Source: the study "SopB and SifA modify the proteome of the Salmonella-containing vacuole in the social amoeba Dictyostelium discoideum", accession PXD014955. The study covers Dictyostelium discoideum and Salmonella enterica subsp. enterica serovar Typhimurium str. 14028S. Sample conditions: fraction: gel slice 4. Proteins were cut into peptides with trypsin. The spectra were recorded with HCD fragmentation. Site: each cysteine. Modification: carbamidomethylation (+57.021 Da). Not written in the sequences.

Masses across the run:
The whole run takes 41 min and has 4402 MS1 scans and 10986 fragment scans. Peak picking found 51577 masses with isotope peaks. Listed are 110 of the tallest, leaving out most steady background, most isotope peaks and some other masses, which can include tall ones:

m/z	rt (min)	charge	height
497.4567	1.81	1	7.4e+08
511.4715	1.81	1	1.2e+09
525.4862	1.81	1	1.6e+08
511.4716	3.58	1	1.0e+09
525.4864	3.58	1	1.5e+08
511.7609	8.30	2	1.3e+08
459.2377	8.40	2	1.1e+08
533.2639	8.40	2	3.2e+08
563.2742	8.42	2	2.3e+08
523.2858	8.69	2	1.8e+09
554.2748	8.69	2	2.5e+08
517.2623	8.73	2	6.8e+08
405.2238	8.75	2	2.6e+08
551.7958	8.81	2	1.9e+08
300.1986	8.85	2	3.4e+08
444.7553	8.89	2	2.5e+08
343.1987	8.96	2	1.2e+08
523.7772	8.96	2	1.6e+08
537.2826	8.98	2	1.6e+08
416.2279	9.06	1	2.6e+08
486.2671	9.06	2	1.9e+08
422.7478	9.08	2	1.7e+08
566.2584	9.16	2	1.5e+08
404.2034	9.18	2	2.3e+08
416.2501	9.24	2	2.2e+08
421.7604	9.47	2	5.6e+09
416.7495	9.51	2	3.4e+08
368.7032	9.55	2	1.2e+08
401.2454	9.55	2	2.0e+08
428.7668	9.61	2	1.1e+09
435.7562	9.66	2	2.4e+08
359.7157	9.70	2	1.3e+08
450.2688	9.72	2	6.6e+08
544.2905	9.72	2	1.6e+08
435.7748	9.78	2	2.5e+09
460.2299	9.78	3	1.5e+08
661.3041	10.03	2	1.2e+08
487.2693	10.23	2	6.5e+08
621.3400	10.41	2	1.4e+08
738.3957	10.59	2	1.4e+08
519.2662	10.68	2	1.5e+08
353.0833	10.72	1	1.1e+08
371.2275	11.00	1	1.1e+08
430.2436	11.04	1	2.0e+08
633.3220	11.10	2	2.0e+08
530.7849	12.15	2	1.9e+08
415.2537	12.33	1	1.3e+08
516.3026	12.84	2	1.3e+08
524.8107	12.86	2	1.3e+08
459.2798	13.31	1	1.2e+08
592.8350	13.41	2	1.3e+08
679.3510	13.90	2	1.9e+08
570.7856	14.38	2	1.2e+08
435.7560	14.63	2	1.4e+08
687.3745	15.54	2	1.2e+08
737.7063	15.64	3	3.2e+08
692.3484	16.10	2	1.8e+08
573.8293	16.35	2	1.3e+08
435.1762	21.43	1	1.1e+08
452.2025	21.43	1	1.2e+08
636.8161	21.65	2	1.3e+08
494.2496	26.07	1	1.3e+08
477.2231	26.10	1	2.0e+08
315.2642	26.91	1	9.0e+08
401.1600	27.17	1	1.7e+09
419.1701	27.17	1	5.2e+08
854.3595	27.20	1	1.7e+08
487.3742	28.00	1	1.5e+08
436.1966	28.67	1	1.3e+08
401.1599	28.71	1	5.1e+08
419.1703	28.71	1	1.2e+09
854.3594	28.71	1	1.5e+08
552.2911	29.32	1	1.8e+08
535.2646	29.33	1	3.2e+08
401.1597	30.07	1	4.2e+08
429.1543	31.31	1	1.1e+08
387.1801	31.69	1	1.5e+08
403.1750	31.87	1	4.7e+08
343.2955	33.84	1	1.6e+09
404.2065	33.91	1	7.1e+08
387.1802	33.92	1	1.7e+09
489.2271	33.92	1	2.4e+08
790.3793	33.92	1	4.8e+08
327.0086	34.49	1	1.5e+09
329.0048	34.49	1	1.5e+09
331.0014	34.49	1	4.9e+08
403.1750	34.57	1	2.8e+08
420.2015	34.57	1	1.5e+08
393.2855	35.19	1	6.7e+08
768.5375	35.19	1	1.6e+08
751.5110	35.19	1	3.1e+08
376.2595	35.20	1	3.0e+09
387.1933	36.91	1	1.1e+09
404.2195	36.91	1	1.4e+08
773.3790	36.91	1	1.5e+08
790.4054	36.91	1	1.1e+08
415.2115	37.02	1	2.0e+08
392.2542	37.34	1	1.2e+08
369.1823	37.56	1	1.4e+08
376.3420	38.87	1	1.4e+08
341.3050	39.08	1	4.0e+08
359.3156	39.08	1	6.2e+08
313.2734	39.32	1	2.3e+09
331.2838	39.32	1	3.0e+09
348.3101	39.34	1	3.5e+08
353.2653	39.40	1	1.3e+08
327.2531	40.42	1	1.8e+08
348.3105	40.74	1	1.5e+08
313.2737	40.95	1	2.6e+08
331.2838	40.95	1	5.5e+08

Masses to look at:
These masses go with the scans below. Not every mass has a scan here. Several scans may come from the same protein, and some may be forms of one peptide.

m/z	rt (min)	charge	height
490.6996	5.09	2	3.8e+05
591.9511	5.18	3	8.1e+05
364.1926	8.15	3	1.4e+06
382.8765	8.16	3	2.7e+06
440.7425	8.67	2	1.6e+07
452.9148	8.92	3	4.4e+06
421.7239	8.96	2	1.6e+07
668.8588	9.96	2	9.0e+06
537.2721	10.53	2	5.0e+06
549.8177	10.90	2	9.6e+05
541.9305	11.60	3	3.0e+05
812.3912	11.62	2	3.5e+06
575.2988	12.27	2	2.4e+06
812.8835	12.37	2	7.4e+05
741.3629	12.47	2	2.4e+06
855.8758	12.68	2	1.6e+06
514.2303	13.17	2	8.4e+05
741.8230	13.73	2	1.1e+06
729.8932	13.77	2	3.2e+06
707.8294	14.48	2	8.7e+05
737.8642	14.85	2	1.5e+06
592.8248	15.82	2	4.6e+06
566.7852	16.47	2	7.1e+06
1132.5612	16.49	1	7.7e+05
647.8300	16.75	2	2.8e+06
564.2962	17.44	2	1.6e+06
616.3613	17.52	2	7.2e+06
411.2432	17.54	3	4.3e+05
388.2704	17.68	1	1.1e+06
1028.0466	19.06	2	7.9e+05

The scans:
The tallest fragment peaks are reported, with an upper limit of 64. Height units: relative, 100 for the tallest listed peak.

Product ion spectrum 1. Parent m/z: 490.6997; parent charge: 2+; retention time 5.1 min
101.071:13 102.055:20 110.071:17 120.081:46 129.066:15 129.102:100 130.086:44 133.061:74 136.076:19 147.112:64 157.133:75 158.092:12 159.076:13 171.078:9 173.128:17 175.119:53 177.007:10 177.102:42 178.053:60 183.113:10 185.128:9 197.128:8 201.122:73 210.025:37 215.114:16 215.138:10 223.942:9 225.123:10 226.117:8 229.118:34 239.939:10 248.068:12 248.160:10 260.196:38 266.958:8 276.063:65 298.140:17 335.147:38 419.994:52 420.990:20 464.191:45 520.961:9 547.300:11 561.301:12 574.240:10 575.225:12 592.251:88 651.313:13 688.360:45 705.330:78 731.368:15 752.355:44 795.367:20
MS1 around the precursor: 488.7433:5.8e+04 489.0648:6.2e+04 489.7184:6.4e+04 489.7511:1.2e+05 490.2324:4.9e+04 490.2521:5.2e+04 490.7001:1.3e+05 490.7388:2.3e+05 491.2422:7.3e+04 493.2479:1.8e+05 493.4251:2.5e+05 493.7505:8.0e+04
Peak labels:
mz,ion
101.071,imm(Q)
102.055,imm(E)
158.092,y(1)-NH3
175.119,y(1)
248.068,a(2)
276.063,b(2)
335.147,y(2)
464.191,y(3)
574.240,y(4)-H2O
575.225,y(4)-NH3
592.251,y(4)
705.330,y(5)
Sequence: DCLQECR
Probability: 0.90
Protein: Acyl-coenzyme A oxidase (DDB_G0277477, Q8MMS1)

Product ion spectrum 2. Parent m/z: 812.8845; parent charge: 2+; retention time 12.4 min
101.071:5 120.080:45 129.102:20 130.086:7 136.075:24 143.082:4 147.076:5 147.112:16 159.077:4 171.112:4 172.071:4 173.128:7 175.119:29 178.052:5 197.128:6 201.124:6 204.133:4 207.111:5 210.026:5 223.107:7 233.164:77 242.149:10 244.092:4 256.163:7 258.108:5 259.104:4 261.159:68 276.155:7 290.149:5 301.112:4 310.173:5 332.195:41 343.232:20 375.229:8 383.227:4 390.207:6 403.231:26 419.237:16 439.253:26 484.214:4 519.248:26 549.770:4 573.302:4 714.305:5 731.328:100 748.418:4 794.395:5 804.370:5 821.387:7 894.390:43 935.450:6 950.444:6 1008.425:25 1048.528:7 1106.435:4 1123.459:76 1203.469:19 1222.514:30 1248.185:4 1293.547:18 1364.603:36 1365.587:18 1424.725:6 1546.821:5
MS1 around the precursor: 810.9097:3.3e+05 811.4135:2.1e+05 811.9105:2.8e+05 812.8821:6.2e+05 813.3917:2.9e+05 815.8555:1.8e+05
Peak labels:
mz,ion
120.080,imm(F)
136.075,imm(Y)
143.082,int. AA
171.112,int. AV
175.119,y(1)
233.164,a(2)
242.149,int. AAV
244.092,int. EN
256.163,int. IAA
261.159,b(2)
332.195,b(3)
390.207,y(3)
403.231,b(4)
519.248,y(4)
714.305,y(6)-NH3
731.328,y(6)
804.370,p-NH3^2
894.390,y(7)
1008.425,y(8)
1106.435,y(9)-NH3
1123.459,y(9)
1222.514,y(10)
1364.603,y(12)
Sequence: FIAAVN(deam)NYPDENTR
Probability: 0.95
Protein: Acyl-coenzyme A oxidase (DDB_G0277477, Q8MMS1)

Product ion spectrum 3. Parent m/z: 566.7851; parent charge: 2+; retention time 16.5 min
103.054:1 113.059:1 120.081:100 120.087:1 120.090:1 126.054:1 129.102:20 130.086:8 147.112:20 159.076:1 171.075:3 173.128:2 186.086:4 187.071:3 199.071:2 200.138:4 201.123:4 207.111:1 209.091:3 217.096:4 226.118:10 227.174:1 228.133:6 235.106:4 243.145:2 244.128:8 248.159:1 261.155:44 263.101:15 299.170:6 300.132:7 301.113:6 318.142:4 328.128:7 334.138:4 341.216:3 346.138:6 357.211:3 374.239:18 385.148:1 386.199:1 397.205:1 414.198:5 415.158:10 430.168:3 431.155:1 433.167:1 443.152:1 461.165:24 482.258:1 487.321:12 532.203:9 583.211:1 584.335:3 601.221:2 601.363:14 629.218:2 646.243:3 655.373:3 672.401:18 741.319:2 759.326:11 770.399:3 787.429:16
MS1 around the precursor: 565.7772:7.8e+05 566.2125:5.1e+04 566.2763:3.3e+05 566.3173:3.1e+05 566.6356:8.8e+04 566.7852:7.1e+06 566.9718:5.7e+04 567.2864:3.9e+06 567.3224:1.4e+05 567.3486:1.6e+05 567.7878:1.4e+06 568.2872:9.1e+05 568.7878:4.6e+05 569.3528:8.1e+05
Peak labels:
mz,ion
120.081,imm(F)
129.102,y(1)-H2O
130.086,y(1)-NH3
147.112,y(1)
159.076,int. DA-CO
171.075,a(2)
186.086,int. AN
187.071,int. DA
199.071,b(2)
200.138,int. NL-CO
207.111,int. SF-CO
217.096,int. SF-H2O
227.174,int. LL
228.133,int. NL
235.106,int. SF
243.145,y(2)-H2O
244.128,y(2)-NH3
261.155,y(2)
263.101,int. FD
299.170,int. ANL
301.113,int. DAN
318.142,a(3)
328.128,b(3)-H2O
334.138,int. FDA
341.216,int. NLL
346.138,b(3)
357.211,y(3)-NH3
374.239,y(3)
414.198,int. DANL
433.167,a(4)
443.152,b(4)-H2O
461.165,b(4)
487.321,y(4)
532.203,b(5)
584.335,y(5)-NH3
601.363,y(5)
629.218,b(6)-NH3
646.243,b(6)
655.373,y(6)-NH3
672.401,y(6)
741.319,b(7)-H2O
759.326,b(7)
770.399,y(7)-NH3
787.429,y(7)
Sequence: (pyro)-QSFDANLLNK
Probability: 0.99
Protein: Acyl-coenzyme A oxidase (DDB_G0277477, Q8MMS1)

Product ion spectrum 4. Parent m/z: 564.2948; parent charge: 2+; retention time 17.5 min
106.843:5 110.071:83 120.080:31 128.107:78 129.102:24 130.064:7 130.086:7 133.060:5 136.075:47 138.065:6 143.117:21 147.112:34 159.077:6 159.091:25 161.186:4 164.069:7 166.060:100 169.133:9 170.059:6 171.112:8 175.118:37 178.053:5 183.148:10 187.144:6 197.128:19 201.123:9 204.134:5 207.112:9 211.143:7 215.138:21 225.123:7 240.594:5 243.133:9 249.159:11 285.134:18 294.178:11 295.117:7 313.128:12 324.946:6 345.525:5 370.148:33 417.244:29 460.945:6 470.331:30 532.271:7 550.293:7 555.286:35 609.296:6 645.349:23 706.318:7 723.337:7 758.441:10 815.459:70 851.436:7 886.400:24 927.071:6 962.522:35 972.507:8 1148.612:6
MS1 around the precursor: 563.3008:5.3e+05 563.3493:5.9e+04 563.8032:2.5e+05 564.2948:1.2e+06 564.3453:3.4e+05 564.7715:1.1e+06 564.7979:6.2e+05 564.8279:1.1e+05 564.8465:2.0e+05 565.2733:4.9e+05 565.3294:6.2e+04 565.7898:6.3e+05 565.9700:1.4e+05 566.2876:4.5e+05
Peak labels:
mz,ion
110.071,imm(H)
120.080,imm(F)
138.065,a(1)
143.117,int. GL-CO
166.060,b(1)
171.112,int. GL
175.118,y(1)
215.138,int. LE-CO
225.123,int. LE-H2O
243.133,int. LE
285.134,a(2)
295.117,b(2)-H2O
313.128,b(2)
370.148,b(3)
417.244,y(3)
532.271,y(4)
555.286,p-H2O^2
645.349,y(5)
758.441,y(6)
815.459,y(7)
962.522,y(8)
Sequence: (fo)-HFGLIDLER
Probability: 0.90
Protein: Acyl-coenzyme A oxidase (DDB_G0277477, Q8MMS1)

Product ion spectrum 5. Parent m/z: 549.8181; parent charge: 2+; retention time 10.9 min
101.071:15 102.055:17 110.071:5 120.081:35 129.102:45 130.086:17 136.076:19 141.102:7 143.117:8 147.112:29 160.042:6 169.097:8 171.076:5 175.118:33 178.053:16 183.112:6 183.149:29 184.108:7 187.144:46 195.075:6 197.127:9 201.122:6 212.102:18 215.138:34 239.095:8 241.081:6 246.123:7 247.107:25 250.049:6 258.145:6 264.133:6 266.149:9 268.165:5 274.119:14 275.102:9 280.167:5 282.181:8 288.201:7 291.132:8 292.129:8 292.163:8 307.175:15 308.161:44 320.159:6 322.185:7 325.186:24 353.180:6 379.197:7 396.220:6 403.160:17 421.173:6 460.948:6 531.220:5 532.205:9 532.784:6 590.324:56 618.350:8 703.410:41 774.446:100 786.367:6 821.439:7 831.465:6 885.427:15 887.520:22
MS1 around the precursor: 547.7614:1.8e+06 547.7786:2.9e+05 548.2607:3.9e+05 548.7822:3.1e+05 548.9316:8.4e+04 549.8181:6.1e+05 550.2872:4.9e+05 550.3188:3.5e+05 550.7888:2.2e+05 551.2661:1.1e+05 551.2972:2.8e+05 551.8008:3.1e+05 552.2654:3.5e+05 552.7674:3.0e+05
Peak labels:
mz,ion
175.118,y(1)
184.108,a(2)
195.075,b(2)-NH3
212.102,b(2)
282.181,int. PIA
288.201,y(2)
307.175,b(3)-H2O
308.161,b(3)-NH3
325.186,b(3)
379.197,b(4)-NH3
396.220,b(4)
590.324,y(5)
703.410,y(6)
774.446,y(7)
887.520,y(8)
Sequence: NPIAITNSIR
Probability: 0.99
Protein: RING finger protein 17 (snd1, Q54WH0)

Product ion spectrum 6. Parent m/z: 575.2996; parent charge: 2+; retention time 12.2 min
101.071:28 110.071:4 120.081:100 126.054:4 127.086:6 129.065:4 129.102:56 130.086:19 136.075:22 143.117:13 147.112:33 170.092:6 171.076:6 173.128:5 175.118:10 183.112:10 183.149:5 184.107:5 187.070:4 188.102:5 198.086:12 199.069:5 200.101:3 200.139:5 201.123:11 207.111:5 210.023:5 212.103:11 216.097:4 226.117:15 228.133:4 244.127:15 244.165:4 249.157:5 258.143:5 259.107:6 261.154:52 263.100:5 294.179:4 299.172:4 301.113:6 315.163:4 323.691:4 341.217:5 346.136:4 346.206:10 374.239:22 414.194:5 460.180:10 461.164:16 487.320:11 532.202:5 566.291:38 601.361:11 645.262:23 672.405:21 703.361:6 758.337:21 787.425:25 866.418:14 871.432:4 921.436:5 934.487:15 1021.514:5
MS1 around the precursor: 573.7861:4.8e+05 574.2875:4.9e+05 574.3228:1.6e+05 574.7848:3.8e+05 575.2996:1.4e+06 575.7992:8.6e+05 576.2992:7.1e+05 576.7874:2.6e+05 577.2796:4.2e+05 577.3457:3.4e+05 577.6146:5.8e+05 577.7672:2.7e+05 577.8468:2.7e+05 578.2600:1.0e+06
Relative to scan 3, this peptide measures about 17.03 Da heavier. Shared peaks include scan 3's y(1), y(2), y(3), y(4), y(5), y(6) and y(7). Moved by the same mass: that scan's b(2) to 216.097.
Peak labels:
mz,ion
101.071,a(1)
120.081,imm(F)
129.102,y(1)-H2O
130.086,y(1)-NH3
147.112,y(1)
187.070,int. DA
188.102,a(2)
198.086,b(2)-H2O
199.069,b(2)-NH3
200.139,int. NL-CO
216.097,b(2)
228.133,int. NL
244.127,y(2)-NH3
261.154,y(2)
263.100,int. FD
299.172,int. ANL
301.113,int. DAN
341.217,int. NLL
346.136,b(3)-NH3
374.239,y(3)
414.194,int. DANL
460.180,b(4)-H2O
461.164,b(4)-NH3
487.320,y(4)
532.202,b(5)-NH3
566.291,p-H2O^2
601.361,y(5)
645.262,b(6)-H2O
672.405,y(6)
758.337,b(7)-H2O
787.425,y(7)
871.432,b(8)-H2O
934.487,y(8)
1021.514,y(9)
Sequence: QSFDANLLNK
Probability: 0.99
Protein: Acyl-coenzyme A oxidase (DDB_G0277477, Q8MMS1)

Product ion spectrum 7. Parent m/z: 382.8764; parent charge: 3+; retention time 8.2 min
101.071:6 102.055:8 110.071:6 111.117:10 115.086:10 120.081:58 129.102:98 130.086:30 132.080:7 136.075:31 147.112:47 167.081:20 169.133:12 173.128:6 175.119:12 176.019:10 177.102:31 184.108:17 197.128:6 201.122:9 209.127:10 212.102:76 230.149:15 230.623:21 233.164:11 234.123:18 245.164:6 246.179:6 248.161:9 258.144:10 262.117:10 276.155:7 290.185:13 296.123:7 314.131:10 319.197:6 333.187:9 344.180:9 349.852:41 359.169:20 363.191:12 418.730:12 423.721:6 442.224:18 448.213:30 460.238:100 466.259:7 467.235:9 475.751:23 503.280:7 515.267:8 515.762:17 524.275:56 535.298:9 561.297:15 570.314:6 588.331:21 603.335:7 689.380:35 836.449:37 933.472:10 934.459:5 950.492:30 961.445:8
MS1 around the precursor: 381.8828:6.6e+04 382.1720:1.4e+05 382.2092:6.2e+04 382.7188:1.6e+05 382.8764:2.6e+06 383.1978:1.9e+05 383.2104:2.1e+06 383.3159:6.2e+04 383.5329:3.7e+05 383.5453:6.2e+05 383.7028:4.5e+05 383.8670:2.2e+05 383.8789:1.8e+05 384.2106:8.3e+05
Peak labels:
mz,ion
102.055,imm(E)
120.081,imm(F)
129.102,y(1)-H2O
130.086,y(1)-NH3
147.112,y(1)
169.133,a(2)
184.108,int. PN-CO
197.128,b(2)
212.102,int. PN
230.149,int. TK
230.623,y(4)^2
234.123,int. NF-CO
258.144,y(2)-H2O
262.117,int. NF
276.155,y(2)
296.123,int. PSE-H2O
314.131,int. PSE
349.852,y(9)^3
359.169,int. PNF
363.191,y(3)
418.730,y(7)^2
442.224,y(4)-H2O
460.238,y(4)
467.235,y(8)-NH3^2
475.751,y(8)^2
515.267,y(9)-H2O^2
515.762,y(9)-NH3^2
524.275,y(9)^2
588.331,y(5)
689.380,y(6)
836.449,y(7)
933.472,y(8)-NH3
950.492,y(8)
Sequence: VPNFTKPSEK
Probability: 0.99
Protein: RING finger protein 17 (snd1, Q54WH0)

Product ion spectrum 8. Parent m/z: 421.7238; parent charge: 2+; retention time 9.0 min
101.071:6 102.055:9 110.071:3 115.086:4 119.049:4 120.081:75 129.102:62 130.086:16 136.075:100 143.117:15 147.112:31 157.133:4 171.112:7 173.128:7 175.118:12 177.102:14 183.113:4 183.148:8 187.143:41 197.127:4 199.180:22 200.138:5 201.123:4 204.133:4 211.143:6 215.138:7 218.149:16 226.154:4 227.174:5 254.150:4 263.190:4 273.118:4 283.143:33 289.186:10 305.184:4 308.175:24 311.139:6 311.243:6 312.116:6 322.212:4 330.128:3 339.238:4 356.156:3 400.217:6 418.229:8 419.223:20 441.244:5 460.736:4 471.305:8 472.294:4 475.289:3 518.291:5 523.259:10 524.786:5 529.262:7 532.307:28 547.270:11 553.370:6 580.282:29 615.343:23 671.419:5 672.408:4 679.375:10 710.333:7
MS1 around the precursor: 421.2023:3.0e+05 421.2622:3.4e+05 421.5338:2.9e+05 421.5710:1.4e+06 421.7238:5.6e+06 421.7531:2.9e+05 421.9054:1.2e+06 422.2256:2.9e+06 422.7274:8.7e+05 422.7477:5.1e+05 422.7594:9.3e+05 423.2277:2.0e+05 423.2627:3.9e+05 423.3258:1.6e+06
Peak labels:
mz,ion
120.081,imm(F)
129.102,y(1)-H2O
130.086,y(1)-NH3
136.075,imm(Y)
143.117,int. IG-CO
147.112,y(1)
171.112,int. IG
200.138,y(2)-H2O
201.123,y(2)-NH3
218.149,y(2)
273.118,int. GGSA
283.143,a(2)
305.184,y(3)
311.139,b(2)
419.223,y(5)
532.307,y(6)
679.375,y(7)
Sequence: YFIGGSAK
Probability: 0.99
Protein: Acyl-coenzyme A oxidase (DDB_G0277477, Q8MMS1)

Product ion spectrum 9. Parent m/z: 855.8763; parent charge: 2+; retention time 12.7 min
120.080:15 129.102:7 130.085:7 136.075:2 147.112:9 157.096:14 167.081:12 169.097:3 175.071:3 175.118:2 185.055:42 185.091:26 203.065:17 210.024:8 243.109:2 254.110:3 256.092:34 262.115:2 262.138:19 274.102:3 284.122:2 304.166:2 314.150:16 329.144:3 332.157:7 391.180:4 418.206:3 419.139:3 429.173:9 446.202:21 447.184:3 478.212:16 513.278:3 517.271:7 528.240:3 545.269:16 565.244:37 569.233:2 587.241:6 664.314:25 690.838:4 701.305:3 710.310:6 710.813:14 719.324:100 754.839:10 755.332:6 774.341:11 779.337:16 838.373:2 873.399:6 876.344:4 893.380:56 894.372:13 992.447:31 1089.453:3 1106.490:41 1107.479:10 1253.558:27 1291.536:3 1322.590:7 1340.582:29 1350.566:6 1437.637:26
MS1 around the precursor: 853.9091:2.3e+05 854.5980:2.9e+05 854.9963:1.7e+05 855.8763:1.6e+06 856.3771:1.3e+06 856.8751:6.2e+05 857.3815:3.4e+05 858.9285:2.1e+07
Peak labels:
mz,ion
120.080,imm(F)
129.102,y(1)-H2O
130.085,y(1)-NH3
147.112,y(1)
157.096,int. PS-CO
167.081,int. PS-H2O
169.097,int. AP
175.071,a(2)
185.055,b(2)-H2O
185.091,int. PS
203.065,b(2)
256.092,b(3)-H2O
262.115,int. FN
262.138,y(2)
274.102,b(3)
314.150,int. PSF-H2O
329.144,int. VND
332.157,int. PSF
391.180,y(3)
419.139,int. SSED
446.202,int. PSFN
478.212,y(4)
545.269,int. PSFNV
565.244,y(5)
587.241,b(6)-H2O
664.314,y(6)
710.813,y(13)-NH3^2
719.324,y(13)^2
754.839,y(14)^2
779.337,y(7)
893.380,y(8)
992.447,y(9)
1106.490,y(10)
1253.558,y(11)
1322.590,y(12)-H2O
1340.582,y(12)
1437.637,y(13)
Sequence: DSAPSFNVNDVSSEDK
Probability: 0.99
Protein: RING finger protein 17 (snd1, Q54WH0)

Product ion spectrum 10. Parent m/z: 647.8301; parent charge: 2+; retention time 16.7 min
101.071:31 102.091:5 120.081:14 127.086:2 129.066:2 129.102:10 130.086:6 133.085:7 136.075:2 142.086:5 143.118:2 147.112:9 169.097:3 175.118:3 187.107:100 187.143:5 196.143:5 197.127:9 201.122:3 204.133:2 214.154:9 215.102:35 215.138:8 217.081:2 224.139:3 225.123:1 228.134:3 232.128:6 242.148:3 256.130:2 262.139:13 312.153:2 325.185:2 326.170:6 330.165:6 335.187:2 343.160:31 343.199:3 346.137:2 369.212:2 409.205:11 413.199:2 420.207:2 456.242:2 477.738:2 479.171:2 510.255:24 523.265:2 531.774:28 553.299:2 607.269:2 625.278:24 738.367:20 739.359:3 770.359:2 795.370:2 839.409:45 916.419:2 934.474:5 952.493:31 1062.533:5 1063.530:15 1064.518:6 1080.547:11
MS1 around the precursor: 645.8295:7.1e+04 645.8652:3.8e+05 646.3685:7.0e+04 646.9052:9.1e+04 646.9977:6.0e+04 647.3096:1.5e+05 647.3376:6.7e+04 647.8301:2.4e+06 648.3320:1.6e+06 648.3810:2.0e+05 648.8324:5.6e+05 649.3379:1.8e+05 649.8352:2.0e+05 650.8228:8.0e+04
Peak labels:
mz,ion
101.071,imm(Q)
120.081,imm(F)
129.102,y(1)-H2O
130.086,y(1)-NH3
147.112,y(1)
187.107,a(2)
187.143,int. LT-CO
197.127,int. LT-H2O
214.154,int. QL-CO
215.102,b(2)
215.138,int. LT
217.081,int. DT
228.134,int. VQ
242.148,int. QL
262.139,y(2)
312.153,int. TLD-H2O
330.165,int. TLD
343.160,b(3)
409.205,y(3)
420.207,y(7)^2
456.242,b(4)
479.171,int. DTFD
510.255,y(4)
531.774,y(9)-H2O^2
607.269,y(5)-H2O
625.278,y(5)
738.367,y(6)
839.409,y(7)
934.474,y(8)-H2O
952.493,y(8)
1062.533,y(9)-H2O
1063.530,y(9)-NH3
1080.547,y(9)
Sequence: DVQLTLDTFDK
Probability: 0.99
Protein: RING finger protein 17 (snd1, Q54WH0)

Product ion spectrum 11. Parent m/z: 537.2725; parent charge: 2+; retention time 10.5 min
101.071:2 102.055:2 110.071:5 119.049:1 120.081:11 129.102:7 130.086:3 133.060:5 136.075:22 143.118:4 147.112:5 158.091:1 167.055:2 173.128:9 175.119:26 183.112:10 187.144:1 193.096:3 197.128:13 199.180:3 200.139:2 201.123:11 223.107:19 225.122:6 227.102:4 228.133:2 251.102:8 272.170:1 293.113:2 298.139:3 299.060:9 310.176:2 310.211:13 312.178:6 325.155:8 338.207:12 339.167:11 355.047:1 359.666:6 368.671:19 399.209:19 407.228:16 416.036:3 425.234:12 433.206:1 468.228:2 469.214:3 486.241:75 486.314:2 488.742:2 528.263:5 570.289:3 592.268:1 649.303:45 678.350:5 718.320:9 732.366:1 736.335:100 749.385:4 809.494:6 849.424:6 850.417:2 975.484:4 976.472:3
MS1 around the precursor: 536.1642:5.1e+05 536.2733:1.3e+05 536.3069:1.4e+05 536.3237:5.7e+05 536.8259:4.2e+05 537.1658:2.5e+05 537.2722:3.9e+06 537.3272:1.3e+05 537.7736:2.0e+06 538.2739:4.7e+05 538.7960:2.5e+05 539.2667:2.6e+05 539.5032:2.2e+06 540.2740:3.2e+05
Peak labels:
mz,ion
101.071,imm(Q)
110.071,imm(H)
136.075,imm(Y)
158.091,y(1)-NH3
173.128,int. IS-CO
175.119,y(1)
183.112,int. IS-H2O
197.128,a(2)
201.123,int. IS
223.107,int. SY-CO
225.122,b(2)
251.102,int. SY
310.211,a(3)
312.178,y(2)
325.155,y(5)^2
338.207,b(3)
359.666,y(6)-H2O^2
368.671,y(6)^2
399.209,y(3)
407.228,b(4)-H2O
425.234,b(4)
468.228,y(4)-H2O
469.214,y(4)-NH3
486.241,y(4)
528.263,p-H2O^2
570.289,b(5)-H2O
649.303,y(5)
718.320,y(6)-H2O
736.335,y(6)
849.424,y(7)
Sequence: (pyro)-QLISYSSHR
Probability: 0.99
Protein: Acyl-coenzyme A oxidase (DDB_G0277477, Q8MMS1)

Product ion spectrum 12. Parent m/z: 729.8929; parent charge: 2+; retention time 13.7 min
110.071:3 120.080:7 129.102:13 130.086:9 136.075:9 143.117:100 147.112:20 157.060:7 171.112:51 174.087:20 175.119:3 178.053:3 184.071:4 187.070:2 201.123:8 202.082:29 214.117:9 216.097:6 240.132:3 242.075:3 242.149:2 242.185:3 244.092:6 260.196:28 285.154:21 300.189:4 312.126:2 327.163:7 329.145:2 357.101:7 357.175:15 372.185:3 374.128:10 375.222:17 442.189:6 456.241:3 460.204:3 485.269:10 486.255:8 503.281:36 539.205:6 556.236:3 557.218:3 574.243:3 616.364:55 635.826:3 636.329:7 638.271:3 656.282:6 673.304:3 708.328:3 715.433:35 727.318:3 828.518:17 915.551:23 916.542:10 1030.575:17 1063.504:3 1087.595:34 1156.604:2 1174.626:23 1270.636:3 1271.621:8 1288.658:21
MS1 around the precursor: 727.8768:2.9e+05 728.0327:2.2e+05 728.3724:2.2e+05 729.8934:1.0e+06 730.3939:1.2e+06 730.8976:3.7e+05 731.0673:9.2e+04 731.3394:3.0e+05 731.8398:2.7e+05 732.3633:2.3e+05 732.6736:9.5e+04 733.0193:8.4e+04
Peak labels:
mz,ion
129.102,y(1)-H2O
130.086,y(1)-NH3
143.117,a(2)
147.112,y(1)
171.112,b(2)
174.087,int. NS-CO
184.071,int. NS-H2O
201.123,int. SL
202.082,int. NS
214.117,int. VN
216.097,int. QD-CO
242.149,int. IQ
242.185,y(2)-H2O
244.092,int. QD
260.196,y(2)
285.154,b(3)
300.189,int. SLV
357.175,int. IQD
372.185,b(4)
374.128,int. NSGD
375.222,y(3)
456.241,int. VIQD
485.269,y(4)-H2O
486.255,y(4)-NH3
503.281,y(4)
616.364,y(5)
636.329,y(12)-NH3^2
715.433,y(6)
727.318,b(8)-NH3
828.518,y(7)
915.551,y(8)
1030.575,y(9)
1087.595,y(10)
1174.626,y(11)
1288.658,y(12)
Sequence: AVNSGDSLVIQDLK
Probability: 0.99
Protein: RING finger protein 17 (snd1, Q54WH0)

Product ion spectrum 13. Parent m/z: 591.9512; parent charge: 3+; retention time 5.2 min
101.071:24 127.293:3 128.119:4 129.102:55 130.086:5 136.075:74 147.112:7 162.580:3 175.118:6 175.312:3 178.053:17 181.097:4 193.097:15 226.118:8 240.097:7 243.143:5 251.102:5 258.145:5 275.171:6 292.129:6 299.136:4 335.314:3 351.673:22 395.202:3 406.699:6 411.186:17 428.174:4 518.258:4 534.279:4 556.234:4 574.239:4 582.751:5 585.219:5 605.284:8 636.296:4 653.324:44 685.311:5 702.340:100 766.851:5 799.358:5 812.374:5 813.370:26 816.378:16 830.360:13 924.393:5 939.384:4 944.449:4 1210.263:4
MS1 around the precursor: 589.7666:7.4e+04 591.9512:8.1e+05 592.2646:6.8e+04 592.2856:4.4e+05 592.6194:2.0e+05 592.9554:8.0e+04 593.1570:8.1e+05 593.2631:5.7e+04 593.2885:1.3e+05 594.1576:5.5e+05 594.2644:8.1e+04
Peak labels:
mz,ion
101.071,imm(Q)
129.102,y(1)-H2O
130.086,y(1)-NH3
136.075,imm(Y)
147.112,y(1)
226.118,b(2)-NH3
243.143,b(2)
258.145,y(2)-NH3
275.171,y(2)
292.129,int. YQ
299.136,int. PSN
351.673,y(6)^2
406.699,y(7)-H2O^2
411.186,int. PPTD
428.174,int. PSNE
518.258,y(4)
556.234,int. PSNEQ
605.284,y(5)
636.296,b(6)-NH3
653.324,b(6)
685.311,y(6)-NH3
702.340,y(6)
799.358,b(7)-NH3
812.374,y(7)-H2O
813.370,y(7)-NH3
816.378,b(7)
944.449,b(8)
Sequence: KNPPTDYQQPSNEQK
Probability: 0.99
Protein: Acyl-coenzyme A oxidase (DDB_G0277477, Q8MMS1)

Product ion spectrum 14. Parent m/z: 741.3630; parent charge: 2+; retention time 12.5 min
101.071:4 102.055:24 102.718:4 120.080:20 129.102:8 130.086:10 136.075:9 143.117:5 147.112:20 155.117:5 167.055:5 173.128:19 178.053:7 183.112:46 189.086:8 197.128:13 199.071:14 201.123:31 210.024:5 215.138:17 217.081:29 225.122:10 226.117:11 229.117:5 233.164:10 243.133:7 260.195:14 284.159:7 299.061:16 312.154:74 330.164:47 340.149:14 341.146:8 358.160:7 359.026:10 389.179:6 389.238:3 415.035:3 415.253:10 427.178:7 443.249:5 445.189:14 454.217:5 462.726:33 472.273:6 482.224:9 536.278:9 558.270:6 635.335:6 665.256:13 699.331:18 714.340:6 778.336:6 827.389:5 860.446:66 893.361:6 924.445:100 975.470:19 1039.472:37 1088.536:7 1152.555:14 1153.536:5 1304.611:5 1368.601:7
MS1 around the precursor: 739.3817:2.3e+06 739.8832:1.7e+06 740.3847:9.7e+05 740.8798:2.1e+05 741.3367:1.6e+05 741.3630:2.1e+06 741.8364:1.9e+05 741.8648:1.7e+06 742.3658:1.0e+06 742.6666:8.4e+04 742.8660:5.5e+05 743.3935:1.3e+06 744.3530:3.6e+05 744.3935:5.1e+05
Peak labels:
mz,ion
101.071,imm(Q)
102.055,imm(E)
129.102,y(1)-H2O
130.086,y(1)-NH3
136.075,imm(Y)
147.112,y(1)
173.128,a(2)
183.112,b(2)-H2O
189.086,int. SE-CO
199.071,int. SE-H2O
201.123,b(2)
215.138,int. EI-CO
217.081,int. SE
225.122,int. EI-H2O
226.117,int. PQ
229.117,int. ID
243.133,int. EI
260.195,y(2)
312.154,b(3)-H2O
330.164,b(3)
340.149,int. EID-H2O
341.146,int. DPQ
358.160,int. EID
389.179,int. PQY
389.238,y(3)
415.253,a(4)
443.249,b(4)
445.189,int. SEID
454.217,y(7)-NH3^2
462.726,y(7)^2
472.273,y(4)-CH4SO
558.270,b(5)
635.335,y(5)-CH4SO
665.256,int. PQYM(ox)E
699.331,y(5)
778.336,int. PQYM(ox)EI
827.389,y(6)
860.446,y(7)-CH4SO
924.445,y(7)
975.470,y(8)-CH4SO
1039.472,y(8)
1152.555,y(9)
Sequence: LSEIDPQYM(ox)EIK
Probability: 0.99
Protein: Acyl-coenzyme A oxidase (DDB_G0277477, Q8MMS1)

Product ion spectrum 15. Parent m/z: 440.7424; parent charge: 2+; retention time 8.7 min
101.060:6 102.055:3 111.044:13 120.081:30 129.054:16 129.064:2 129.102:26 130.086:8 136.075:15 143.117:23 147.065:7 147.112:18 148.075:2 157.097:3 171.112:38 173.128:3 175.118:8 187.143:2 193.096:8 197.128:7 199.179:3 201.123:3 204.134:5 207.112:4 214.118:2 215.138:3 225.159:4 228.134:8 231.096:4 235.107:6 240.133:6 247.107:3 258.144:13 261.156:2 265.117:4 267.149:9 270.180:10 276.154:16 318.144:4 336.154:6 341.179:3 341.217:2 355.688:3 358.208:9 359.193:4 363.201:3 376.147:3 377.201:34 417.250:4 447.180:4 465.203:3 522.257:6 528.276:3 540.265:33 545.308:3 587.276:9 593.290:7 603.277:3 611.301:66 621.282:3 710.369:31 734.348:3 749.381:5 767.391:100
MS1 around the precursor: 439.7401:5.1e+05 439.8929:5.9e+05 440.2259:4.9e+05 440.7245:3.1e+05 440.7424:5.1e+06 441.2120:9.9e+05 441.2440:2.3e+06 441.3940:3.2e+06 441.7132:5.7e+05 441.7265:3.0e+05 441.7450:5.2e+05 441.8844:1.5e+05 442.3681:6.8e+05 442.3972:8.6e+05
Peak labels:
mz,ion
102.055,imm(E)
129.102,y(1)-H2O
130.086,y(1)-NH3
136.075,imm(Y)
143.117,a(2)
147.112,y(1)
157.097,int. GV
171.112,b(2)
207.112,int. AY-CO
228.134,int. GVA
231.096,int. TE
235.107,int. AY
247.107,int. YT-H2O
258.144,y(2)-H2O
265.117,int. YT
270.180,b(3)
276.154,y(2)
318.144,int. AYT-H2O
336.154,int. AYT
341.217,b(4)
355.688,y(6)^2
359.193,y(3)-H2O
377.201,y(3)
522.257,y(4)-H2O
540.265,y(4)
593.290,y(5)-H2O
611.301,y(5)
710.369,y(6)
749.381,y(7)-H2O
767.391,y(7)
Sequence: LGVAYTEK
Probability: 0.99
Protein: Acyl-coenzyme A oxidase (DDB_G0277477, Q8MMS1)

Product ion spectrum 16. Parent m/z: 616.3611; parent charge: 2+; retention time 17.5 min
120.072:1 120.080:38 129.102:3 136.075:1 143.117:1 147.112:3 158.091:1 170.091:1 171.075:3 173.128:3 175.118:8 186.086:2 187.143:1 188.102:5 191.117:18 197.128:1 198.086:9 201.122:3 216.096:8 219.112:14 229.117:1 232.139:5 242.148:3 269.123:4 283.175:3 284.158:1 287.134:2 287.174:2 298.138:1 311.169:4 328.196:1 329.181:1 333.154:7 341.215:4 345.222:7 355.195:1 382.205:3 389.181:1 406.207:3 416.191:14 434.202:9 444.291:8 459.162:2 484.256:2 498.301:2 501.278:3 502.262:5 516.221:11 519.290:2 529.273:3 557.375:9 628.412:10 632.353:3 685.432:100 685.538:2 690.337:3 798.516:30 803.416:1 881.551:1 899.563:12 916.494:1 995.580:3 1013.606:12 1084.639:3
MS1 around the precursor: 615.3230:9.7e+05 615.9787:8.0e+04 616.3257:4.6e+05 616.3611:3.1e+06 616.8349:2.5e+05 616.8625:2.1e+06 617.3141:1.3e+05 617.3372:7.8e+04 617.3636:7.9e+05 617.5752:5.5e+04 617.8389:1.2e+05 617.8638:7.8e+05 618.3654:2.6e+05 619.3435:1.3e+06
Peak labels:
mz,ion
120.080,imm(F)
158.091,y(1)-NH3
175.118,y(1)
186.086,int. AN
188.102,int. NT-CO
191.117,a(2)
198.086,int. NT-H2O
216.096,int. NT
219.112,b(2)
232.139,y(2)
242.148,int. IGA
269.123,int. ANT-H2O
287.134,int. ANT
311.169,int. NTI-H2O
328.196,y(3)-NH3
329.181,int. NTI
333.154,b(3)
341.215,int. GALV
345.222,y(3)
406.207,a(4)
416.191,b(4)-H2O
434.202,b(4)
444.291,y(4)
498.301,y(10)-H2O^2
529.273,b(5)-H2O
557.375,y(5)
628.412,y(6)
685.432,y(7)
798.516,y(8)
881.551,y(9)-H2O
899.563,y(9)
1013.606,y(10)
1084.639,y(11)
Sequence: FANTIGALVLGR
Probability: 0.99
Protein: Acyl-coenzyme A oxidase (DDB_G0277477, Q8MMS1)

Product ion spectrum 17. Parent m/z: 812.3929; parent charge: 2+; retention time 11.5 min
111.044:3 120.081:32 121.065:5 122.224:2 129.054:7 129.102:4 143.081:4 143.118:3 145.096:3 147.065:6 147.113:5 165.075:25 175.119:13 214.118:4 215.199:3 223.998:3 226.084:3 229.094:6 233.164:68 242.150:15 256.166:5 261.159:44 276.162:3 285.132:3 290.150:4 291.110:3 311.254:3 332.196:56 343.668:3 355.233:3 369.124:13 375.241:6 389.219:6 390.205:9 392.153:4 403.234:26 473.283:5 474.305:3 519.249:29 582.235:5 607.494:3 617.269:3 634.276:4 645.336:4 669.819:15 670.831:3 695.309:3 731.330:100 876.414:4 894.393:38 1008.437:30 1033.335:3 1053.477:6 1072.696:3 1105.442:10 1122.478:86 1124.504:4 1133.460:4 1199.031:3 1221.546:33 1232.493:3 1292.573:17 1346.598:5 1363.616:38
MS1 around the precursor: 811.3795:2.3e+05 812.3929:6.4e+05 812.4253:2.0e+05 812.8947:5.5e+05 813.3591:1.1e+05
Relative to scan 2, the neutral mass is about 0.98 Da lighter. Shared peaks include scan 2's b(3), b(4), y(1), y(3), y(4), y(6), y(7) and y(8). Moved by the same mass: scan 2's y(9) to 1122.478, y(10) to 1221.546, y(12) to 1363.616.
Peak labels:
mz,ion
120.081,imm(F)
143.081,int. AA
175.119,y(1)
214.118,int. VN
229.094,int. NN
233.164,a(2)
242.150,int. AAV
256.166,int. IAA
261.159,b(2)
276.162,y(2)
332.196,b(3)
355.233,int. IAAV
390.205,y(3)
392.153,int. NNY
403.234,b(4)
519.249,y(4)
634.276,y(5)
731.330,y(6)
876.414,b(8)-NH3
894.393,y(7)
1008.437,y(8)
1105.442,y(9)-NH3
1122.478,y(9)
1221.546,y(10)
1292.573,y(11)
1346.598,y(12)-NH3
1363.616,y(12)
Sequence: FIAAVNNYPDENTR
Probability: 0.99
Protein: Acyl-coenzyme A oxidase (DDB_G0277477, Q8MMS1)

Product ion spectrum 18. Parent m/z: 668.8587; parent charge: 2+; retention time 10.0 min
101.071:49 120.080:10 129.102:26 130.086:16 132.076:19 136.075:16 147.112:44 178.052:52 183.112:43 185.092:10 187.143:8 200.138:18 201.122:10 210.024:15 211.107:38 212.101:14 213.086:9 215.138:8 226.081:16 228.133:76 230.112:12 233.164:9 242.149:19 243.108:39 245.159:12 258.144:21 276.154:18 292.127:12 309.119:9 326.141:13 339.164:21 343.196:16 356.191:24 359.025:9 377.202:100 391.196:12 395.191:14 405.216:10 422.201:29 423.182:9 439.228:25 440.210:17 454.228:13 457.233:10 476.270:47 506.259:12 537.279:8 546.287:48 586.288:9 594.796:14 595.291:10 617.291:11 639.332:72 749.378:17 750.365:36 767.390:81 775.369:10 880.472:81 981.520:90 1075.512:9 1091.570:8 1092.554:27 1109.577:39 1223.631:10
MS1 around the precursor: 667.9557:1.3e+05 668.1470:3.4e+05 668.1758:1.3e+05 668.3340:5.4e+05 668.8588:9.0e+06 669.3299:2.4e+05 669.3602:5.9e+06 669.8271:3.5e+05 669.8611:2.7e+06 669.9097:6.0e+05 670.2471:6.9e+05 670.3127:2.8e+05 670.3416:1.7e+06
Peak labels:
mz,ion
101.071,imm(Q)
129.102,y(1)-H2O
130.086,y(1)-NH3
136.075,imm(Y)
147.112,y(1)
183.112,int. VT-H2O
187.143,int. TI-CO
200.138,a(2)
201.122,int. VT
211.107,b(2)-NH3
212.101,int. QT-H2O
215.138,int. TI
228.133,b(2)
230.112,int. QT
242.149,int. IQ
243.108,int. NQ
258.144,y(2)-H2O
276.154,y(2)
292.127,int. QY
339.164,b(3)-NH3
343.196,int. QTI
356.191,b(3)
377.202,y(3)
391.196,int. QYV
439.228,b(4)-H2O
440.210,b(4)-NH3
476.270,y(4)
506.259,int. TIQY
546.287,y(9)-H2O^2
639.332,y(5)
749.378,y(6)-H2O
750.365,y(6)-NH3
767.390,y(6)
880.472,y(7)
981.520,y(8)
1091.570,y(9)-H2O
1092.554,y(9)-NH3
1109.577,y(9)
1223.631,y(10)
Sequence: LNQTIQYVTEK
Probability: 0.99
Protein: Acyl-coenzyme A oxidase (DDB_G0277477, Q8MMS1)

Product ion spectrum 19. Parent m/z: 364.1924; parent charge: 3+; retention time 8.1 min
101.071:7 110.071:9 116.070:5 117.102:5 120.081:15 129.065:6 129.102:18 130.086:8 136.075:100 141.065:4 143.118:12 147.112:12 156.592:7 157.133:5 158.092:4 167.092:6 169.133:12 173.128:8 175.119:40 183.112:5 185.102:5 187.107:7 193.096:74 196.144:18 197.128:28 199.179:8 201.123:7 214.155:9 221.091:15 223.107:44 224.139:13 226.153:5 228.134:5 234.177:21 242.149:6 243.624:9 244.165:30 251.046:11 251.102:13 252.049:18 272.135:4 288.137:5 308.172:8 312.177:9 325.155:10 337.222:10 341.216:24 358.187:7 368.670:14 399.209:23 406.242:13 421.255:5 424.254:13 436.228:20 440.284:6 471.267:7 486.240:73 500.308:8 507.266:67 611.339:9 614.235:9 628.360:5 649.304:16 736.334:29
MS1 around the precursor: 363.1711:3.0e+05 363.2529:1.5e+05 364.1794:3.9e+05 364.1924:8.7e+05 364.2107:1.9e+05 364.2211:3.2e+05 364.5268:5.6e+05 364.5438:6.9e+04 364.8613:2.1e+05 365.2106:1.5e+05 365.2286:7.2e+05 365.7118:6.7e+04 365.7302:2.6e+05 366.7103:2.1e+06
Relative to scan 11, this peptide measures about 17.02 Da heavier. The peaks in common include that scan's y(1), y(2), y(3), y(4), y(5), y(5)^2, y(6) and y(6)^2. Shifted by that mass: that scan's b(2) to 242.149.
Peak labels:
mz,ion
101.071,a(1)
110.071,imm(H)
136.075,imm(Y)
156.592,y(2)^2
158.092,y(1)-NH3
175.119,y(1)
214.155,a(2)
224.139,b(2)-H2O
242.149,b(2)
243.624,y(4)^2
312.177,y(2)
325.155,y(5)^2
337.222,b(3)-H2O
358.187,p-H2O^3
368.670,y(6)^2
399.209,y(3)
424.254,b(4)-H2O
486.240,y(4)
649.304,y(5)
736.334,y(6)
Sequence: QLISYSSHR
Probability: 0.99
Protein: Acyl-coenzyme A oxidase (DDB_G0277477, Q8MMS1)

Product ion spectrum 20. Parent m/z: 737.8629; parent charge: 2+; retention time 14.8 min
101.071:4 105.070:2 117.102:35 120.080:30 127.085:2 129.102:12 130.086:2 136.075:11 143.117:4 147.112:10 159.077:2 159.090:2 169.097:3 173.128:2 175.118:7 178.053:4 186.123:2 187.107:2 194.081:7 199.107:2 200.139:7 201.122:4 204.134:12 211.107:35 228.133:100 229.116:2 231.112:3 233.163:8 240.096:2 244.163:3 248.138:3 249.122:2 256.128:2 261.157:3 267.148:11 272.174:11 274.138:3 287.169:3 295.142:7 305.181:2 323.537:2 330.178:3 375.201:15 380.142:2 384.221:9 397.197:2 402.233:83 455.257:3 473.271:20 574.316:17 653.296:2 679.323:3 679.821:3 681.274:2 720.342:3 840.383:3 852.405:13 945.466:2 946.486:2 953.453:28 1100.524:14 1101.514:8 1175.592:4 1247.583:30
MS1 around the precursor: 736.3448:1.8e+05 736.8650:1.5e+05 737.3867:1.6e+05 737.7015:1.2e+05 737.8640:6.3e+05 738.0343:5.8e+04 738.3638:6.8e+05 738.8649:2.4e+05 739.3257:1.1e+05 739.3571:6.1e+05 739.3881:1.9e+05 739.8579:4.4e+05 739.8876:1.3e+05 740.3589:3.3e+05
Peak labels:
mz,ion
101.071,imm(Q)
120.080,imm(F)
129.102,y(1)-H2O
130.086,y(1)-NH3
136.075,imm(Y)
147.112,y(1)
159.077,int. TG
169.097,int. AP
186.123,y(2)-H2O
187.107,y(2)-NH3
199.107,int. PT
200.139,a(2)
204.134,y(2)
211.107,b(2)-NH3
228.133,b(2)
231.112,int. FT-H2O
249.122,int. FT
256.128,int. PTG
267.148,int. FF-CO
287.169,y(3)-H2O
295.142,int. FF
305.181,y(3)
375.201,b(3)
380.142,int. TDY
384.221,y(4)-H2O
402.233,y(4)
455.257,y(5)-H2O
473.271,y(5)
574.316,y(6)
679.323,y(12)-H2O^2
679.821,y(12)-H2O^2 13C
852.405,y(8)
953.453,y(9)
1100.524,y(10)
1247.583,y(11)
Sequence: VQFFTDYTAPTGK
Probability: 0.99
Protein: RING finger protein 17 (snd1, Q54WH0)

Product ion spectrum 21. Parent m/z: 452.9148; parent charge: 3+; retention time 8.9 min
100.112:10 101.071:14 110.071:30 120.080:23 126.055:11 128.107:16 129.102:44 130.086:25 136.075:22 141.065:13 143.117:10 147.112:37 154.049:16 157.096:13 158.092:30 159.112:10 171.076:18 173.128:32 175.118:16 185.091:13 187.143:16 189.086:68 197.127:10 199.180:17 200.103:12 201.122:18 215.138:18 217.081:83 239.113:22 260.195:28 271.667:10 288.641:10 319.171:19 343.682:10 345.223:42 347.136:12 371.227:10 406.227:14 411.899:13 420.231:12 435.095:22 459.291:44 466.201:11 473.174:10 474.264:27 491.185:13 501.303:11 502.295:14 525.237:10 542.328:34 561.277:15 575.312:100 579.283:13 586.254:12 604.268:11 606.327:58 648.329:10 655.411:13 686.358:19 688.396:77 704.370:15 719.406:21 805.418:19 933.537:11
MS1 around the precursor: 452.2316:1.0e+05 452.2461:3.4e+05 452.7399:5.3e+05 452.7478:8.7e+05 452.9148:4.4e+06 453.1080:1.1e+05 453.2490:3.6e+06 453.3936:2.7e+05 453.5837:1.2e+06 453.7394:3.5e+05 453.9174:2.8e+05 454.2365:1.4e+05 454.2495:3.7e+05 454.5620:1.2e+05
Peak labels:
mz,ion
101.071,imm(Q)
110.071,imm(H)
129.102,y(1)-H2O
130.086,y(1)-NH3
147.112,y(1)
158.092,a(2)
260.195,y(2)
347.136,int. M(ox)AQ
371.227,y(3)-NH3
459.291,y(4)
525.237,b(5)
542.328,y(5)-CH4SO
606.327,y(5)
655.411,y(6)-CH4SO
719.406,y(6)
933.537,y(8)
Sequence: NATHTIIM(ox)AQLK
Probability: 0.99
Protein: Acyl-coenzyme A oxidase (DDB_G0277477, Q8MMS1)

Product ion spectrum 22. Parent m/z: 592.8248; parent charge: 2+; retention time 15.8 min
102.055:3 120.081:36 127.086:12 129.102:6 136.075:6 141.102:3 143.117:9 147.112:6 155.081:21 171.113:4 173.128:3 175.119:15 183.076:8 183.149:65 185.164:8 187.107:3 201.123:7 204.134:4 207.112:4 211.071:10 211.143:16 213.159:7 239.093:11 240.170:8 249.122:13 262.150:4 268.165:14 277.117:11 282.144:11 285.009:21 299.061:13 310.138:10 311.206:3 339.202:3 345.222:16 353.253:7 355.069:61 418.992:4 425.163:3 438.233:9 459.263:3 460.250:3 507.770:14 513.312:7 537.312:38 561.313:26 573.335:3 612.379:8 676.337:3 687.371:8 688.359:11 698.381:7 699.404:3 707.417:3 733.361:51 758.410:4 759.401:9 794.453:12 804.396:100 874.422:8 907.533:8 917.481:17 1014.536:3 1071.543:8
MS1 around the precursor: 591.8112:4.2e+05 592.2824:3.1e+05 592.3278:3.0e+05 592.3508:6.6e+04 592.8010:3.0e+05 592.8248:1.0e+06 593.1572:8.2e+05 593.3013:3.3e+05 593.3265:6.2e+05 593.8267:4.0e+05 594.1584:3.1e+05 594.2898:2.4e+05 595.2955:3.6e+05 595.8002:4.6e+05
Peak labels:
mz,ion
143.117,a(2)
171.113,b(2)
175.119,y(1)
240.170,a(3)
262.150,y(2)
268.165,b(3)
339.202,int. GPIA
507.770,y(9)^2
561.313,y(4)
676.337,y(5)
733.361,y(6)
804.396,y(7)
917.481,y(8)
1014.536,y(9)
Sequence: LGPIAGDWISR
Probability: 0.99
Protein: Acyl-coenzyme A oxidase (DDB_G0277477, Q8MMS1)

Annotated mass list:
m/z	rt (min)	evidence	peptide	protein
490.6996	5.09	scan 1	DCLQECR	Acyl-coenzyme A oxidase (Q8MMS1)
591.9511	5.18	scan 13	KNPPTDYQQPSNEQK	Acyl-coenzyme A oxidase (Q8MMS1)
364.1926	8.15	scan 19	QLISYSSHR	Acyl-coenzyme A oxidase (Q8MMS1)
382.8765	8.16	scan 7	VPNFTKPSEK	snd1
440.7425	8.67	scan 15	LGVAYTEK	Acyl-coenzyme A oxidase (Q8MMS1)
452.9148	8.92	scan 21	NATHTIIM(ox)AQLK	Acyl-coenzyme A oxidase (Q8MMS1)
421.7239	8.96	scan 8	YFIGGSAK	Acyl-coenzyme A oxidase (Q8MMS1)
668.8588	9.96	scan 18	LNQTIQYVTEK	Acyl-coenzyme A oxidase (Q8MMS1)
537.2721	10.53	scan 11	(pyro)-QLISYSSHR	Acyl-coenzyme A oxidase (Q8MMS1)
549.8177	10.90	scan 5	NPIAITNSIR	snd1
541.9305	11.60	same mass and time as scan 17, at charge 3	FIAAVNNYPDENTR	Acyl-coenzyme A oxidase (Q8MMS1)
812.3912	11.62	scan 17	FIAAVNNYPDENTR	Acyl-coenzyme A oxidase (Q8MMS1)
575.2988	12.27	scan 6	QSFDANLLNK	Acyl-coenzyme A oxidase (Q8MMS1)
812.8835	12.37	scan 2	FIAAVN(deam)NYPDENTR	Acyl-coenzyme A oxidase (Q8MMS1)
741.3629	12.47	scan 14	LSEIDPQYM(ox)EIK	Acyl-coenzyme A oxidase (Q8MMS1)
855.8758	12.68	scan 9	DSAPSFNVNDVSSEDK	snd1
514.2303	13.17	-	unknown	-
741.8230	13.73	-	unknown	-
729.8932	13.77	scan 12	AVNSGDSLVIQDLK	snd1
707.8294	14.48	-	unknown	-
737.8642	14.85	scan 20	VQFFTDYTAPTGK	snd1
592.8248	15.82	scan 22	LGPIAGDWISR	Acyl-coenzyme A oxidase (Q8MMS1)
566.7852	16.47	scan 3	(pyro)-QSFDANLLNK	Acyl-coenzyme A oxidase (Q8MMS1)
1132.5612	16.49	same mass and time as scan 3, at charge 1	(pyro)-QSFDANLLNK	Acyl-coenzyme A oxidase (Q8MMS1)
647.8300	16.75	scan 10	DVQLTLDTFDK	snd1
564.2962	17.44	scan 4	(fo)-HFGLIDLER	Acyl-coenzyme A oxidase (Q8MMS1)
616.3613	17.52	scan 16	FANTIGALVLGR	Acyl-coenzyme A oxidase (Q8MMS1)
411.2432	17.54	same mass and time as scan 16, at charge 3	FANTIGALVLGR	Acyl-coenzyme A oxidase (Q8MMS1)
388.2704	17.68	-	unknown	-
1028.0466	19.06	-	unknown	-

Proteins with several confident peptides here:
- Scans 1, 2, 3, 4, 6, 8, 11, 13, 14, 15, 16, 17, 18, 19, 21 and 22: 13 peptides of Acyl-coenzyme A oxidase (DDB_G0277477, Q8MMS1). These scans cover residues 22-43, 96-104, 202-221, 302-313, 351-359, 410-416, 464-478, 500-510, 535-542, 548-561 and 625-635 of its 638 residues.
- Scans 5, 7, 9, 10, 12 and 20: 6 peptides of RING finger protein 17 (snd1, Q54WH0). These scans cover residues 25-38, 90-102, 164-173, 257-267, 385-394 and 500-515 of its 921 residues.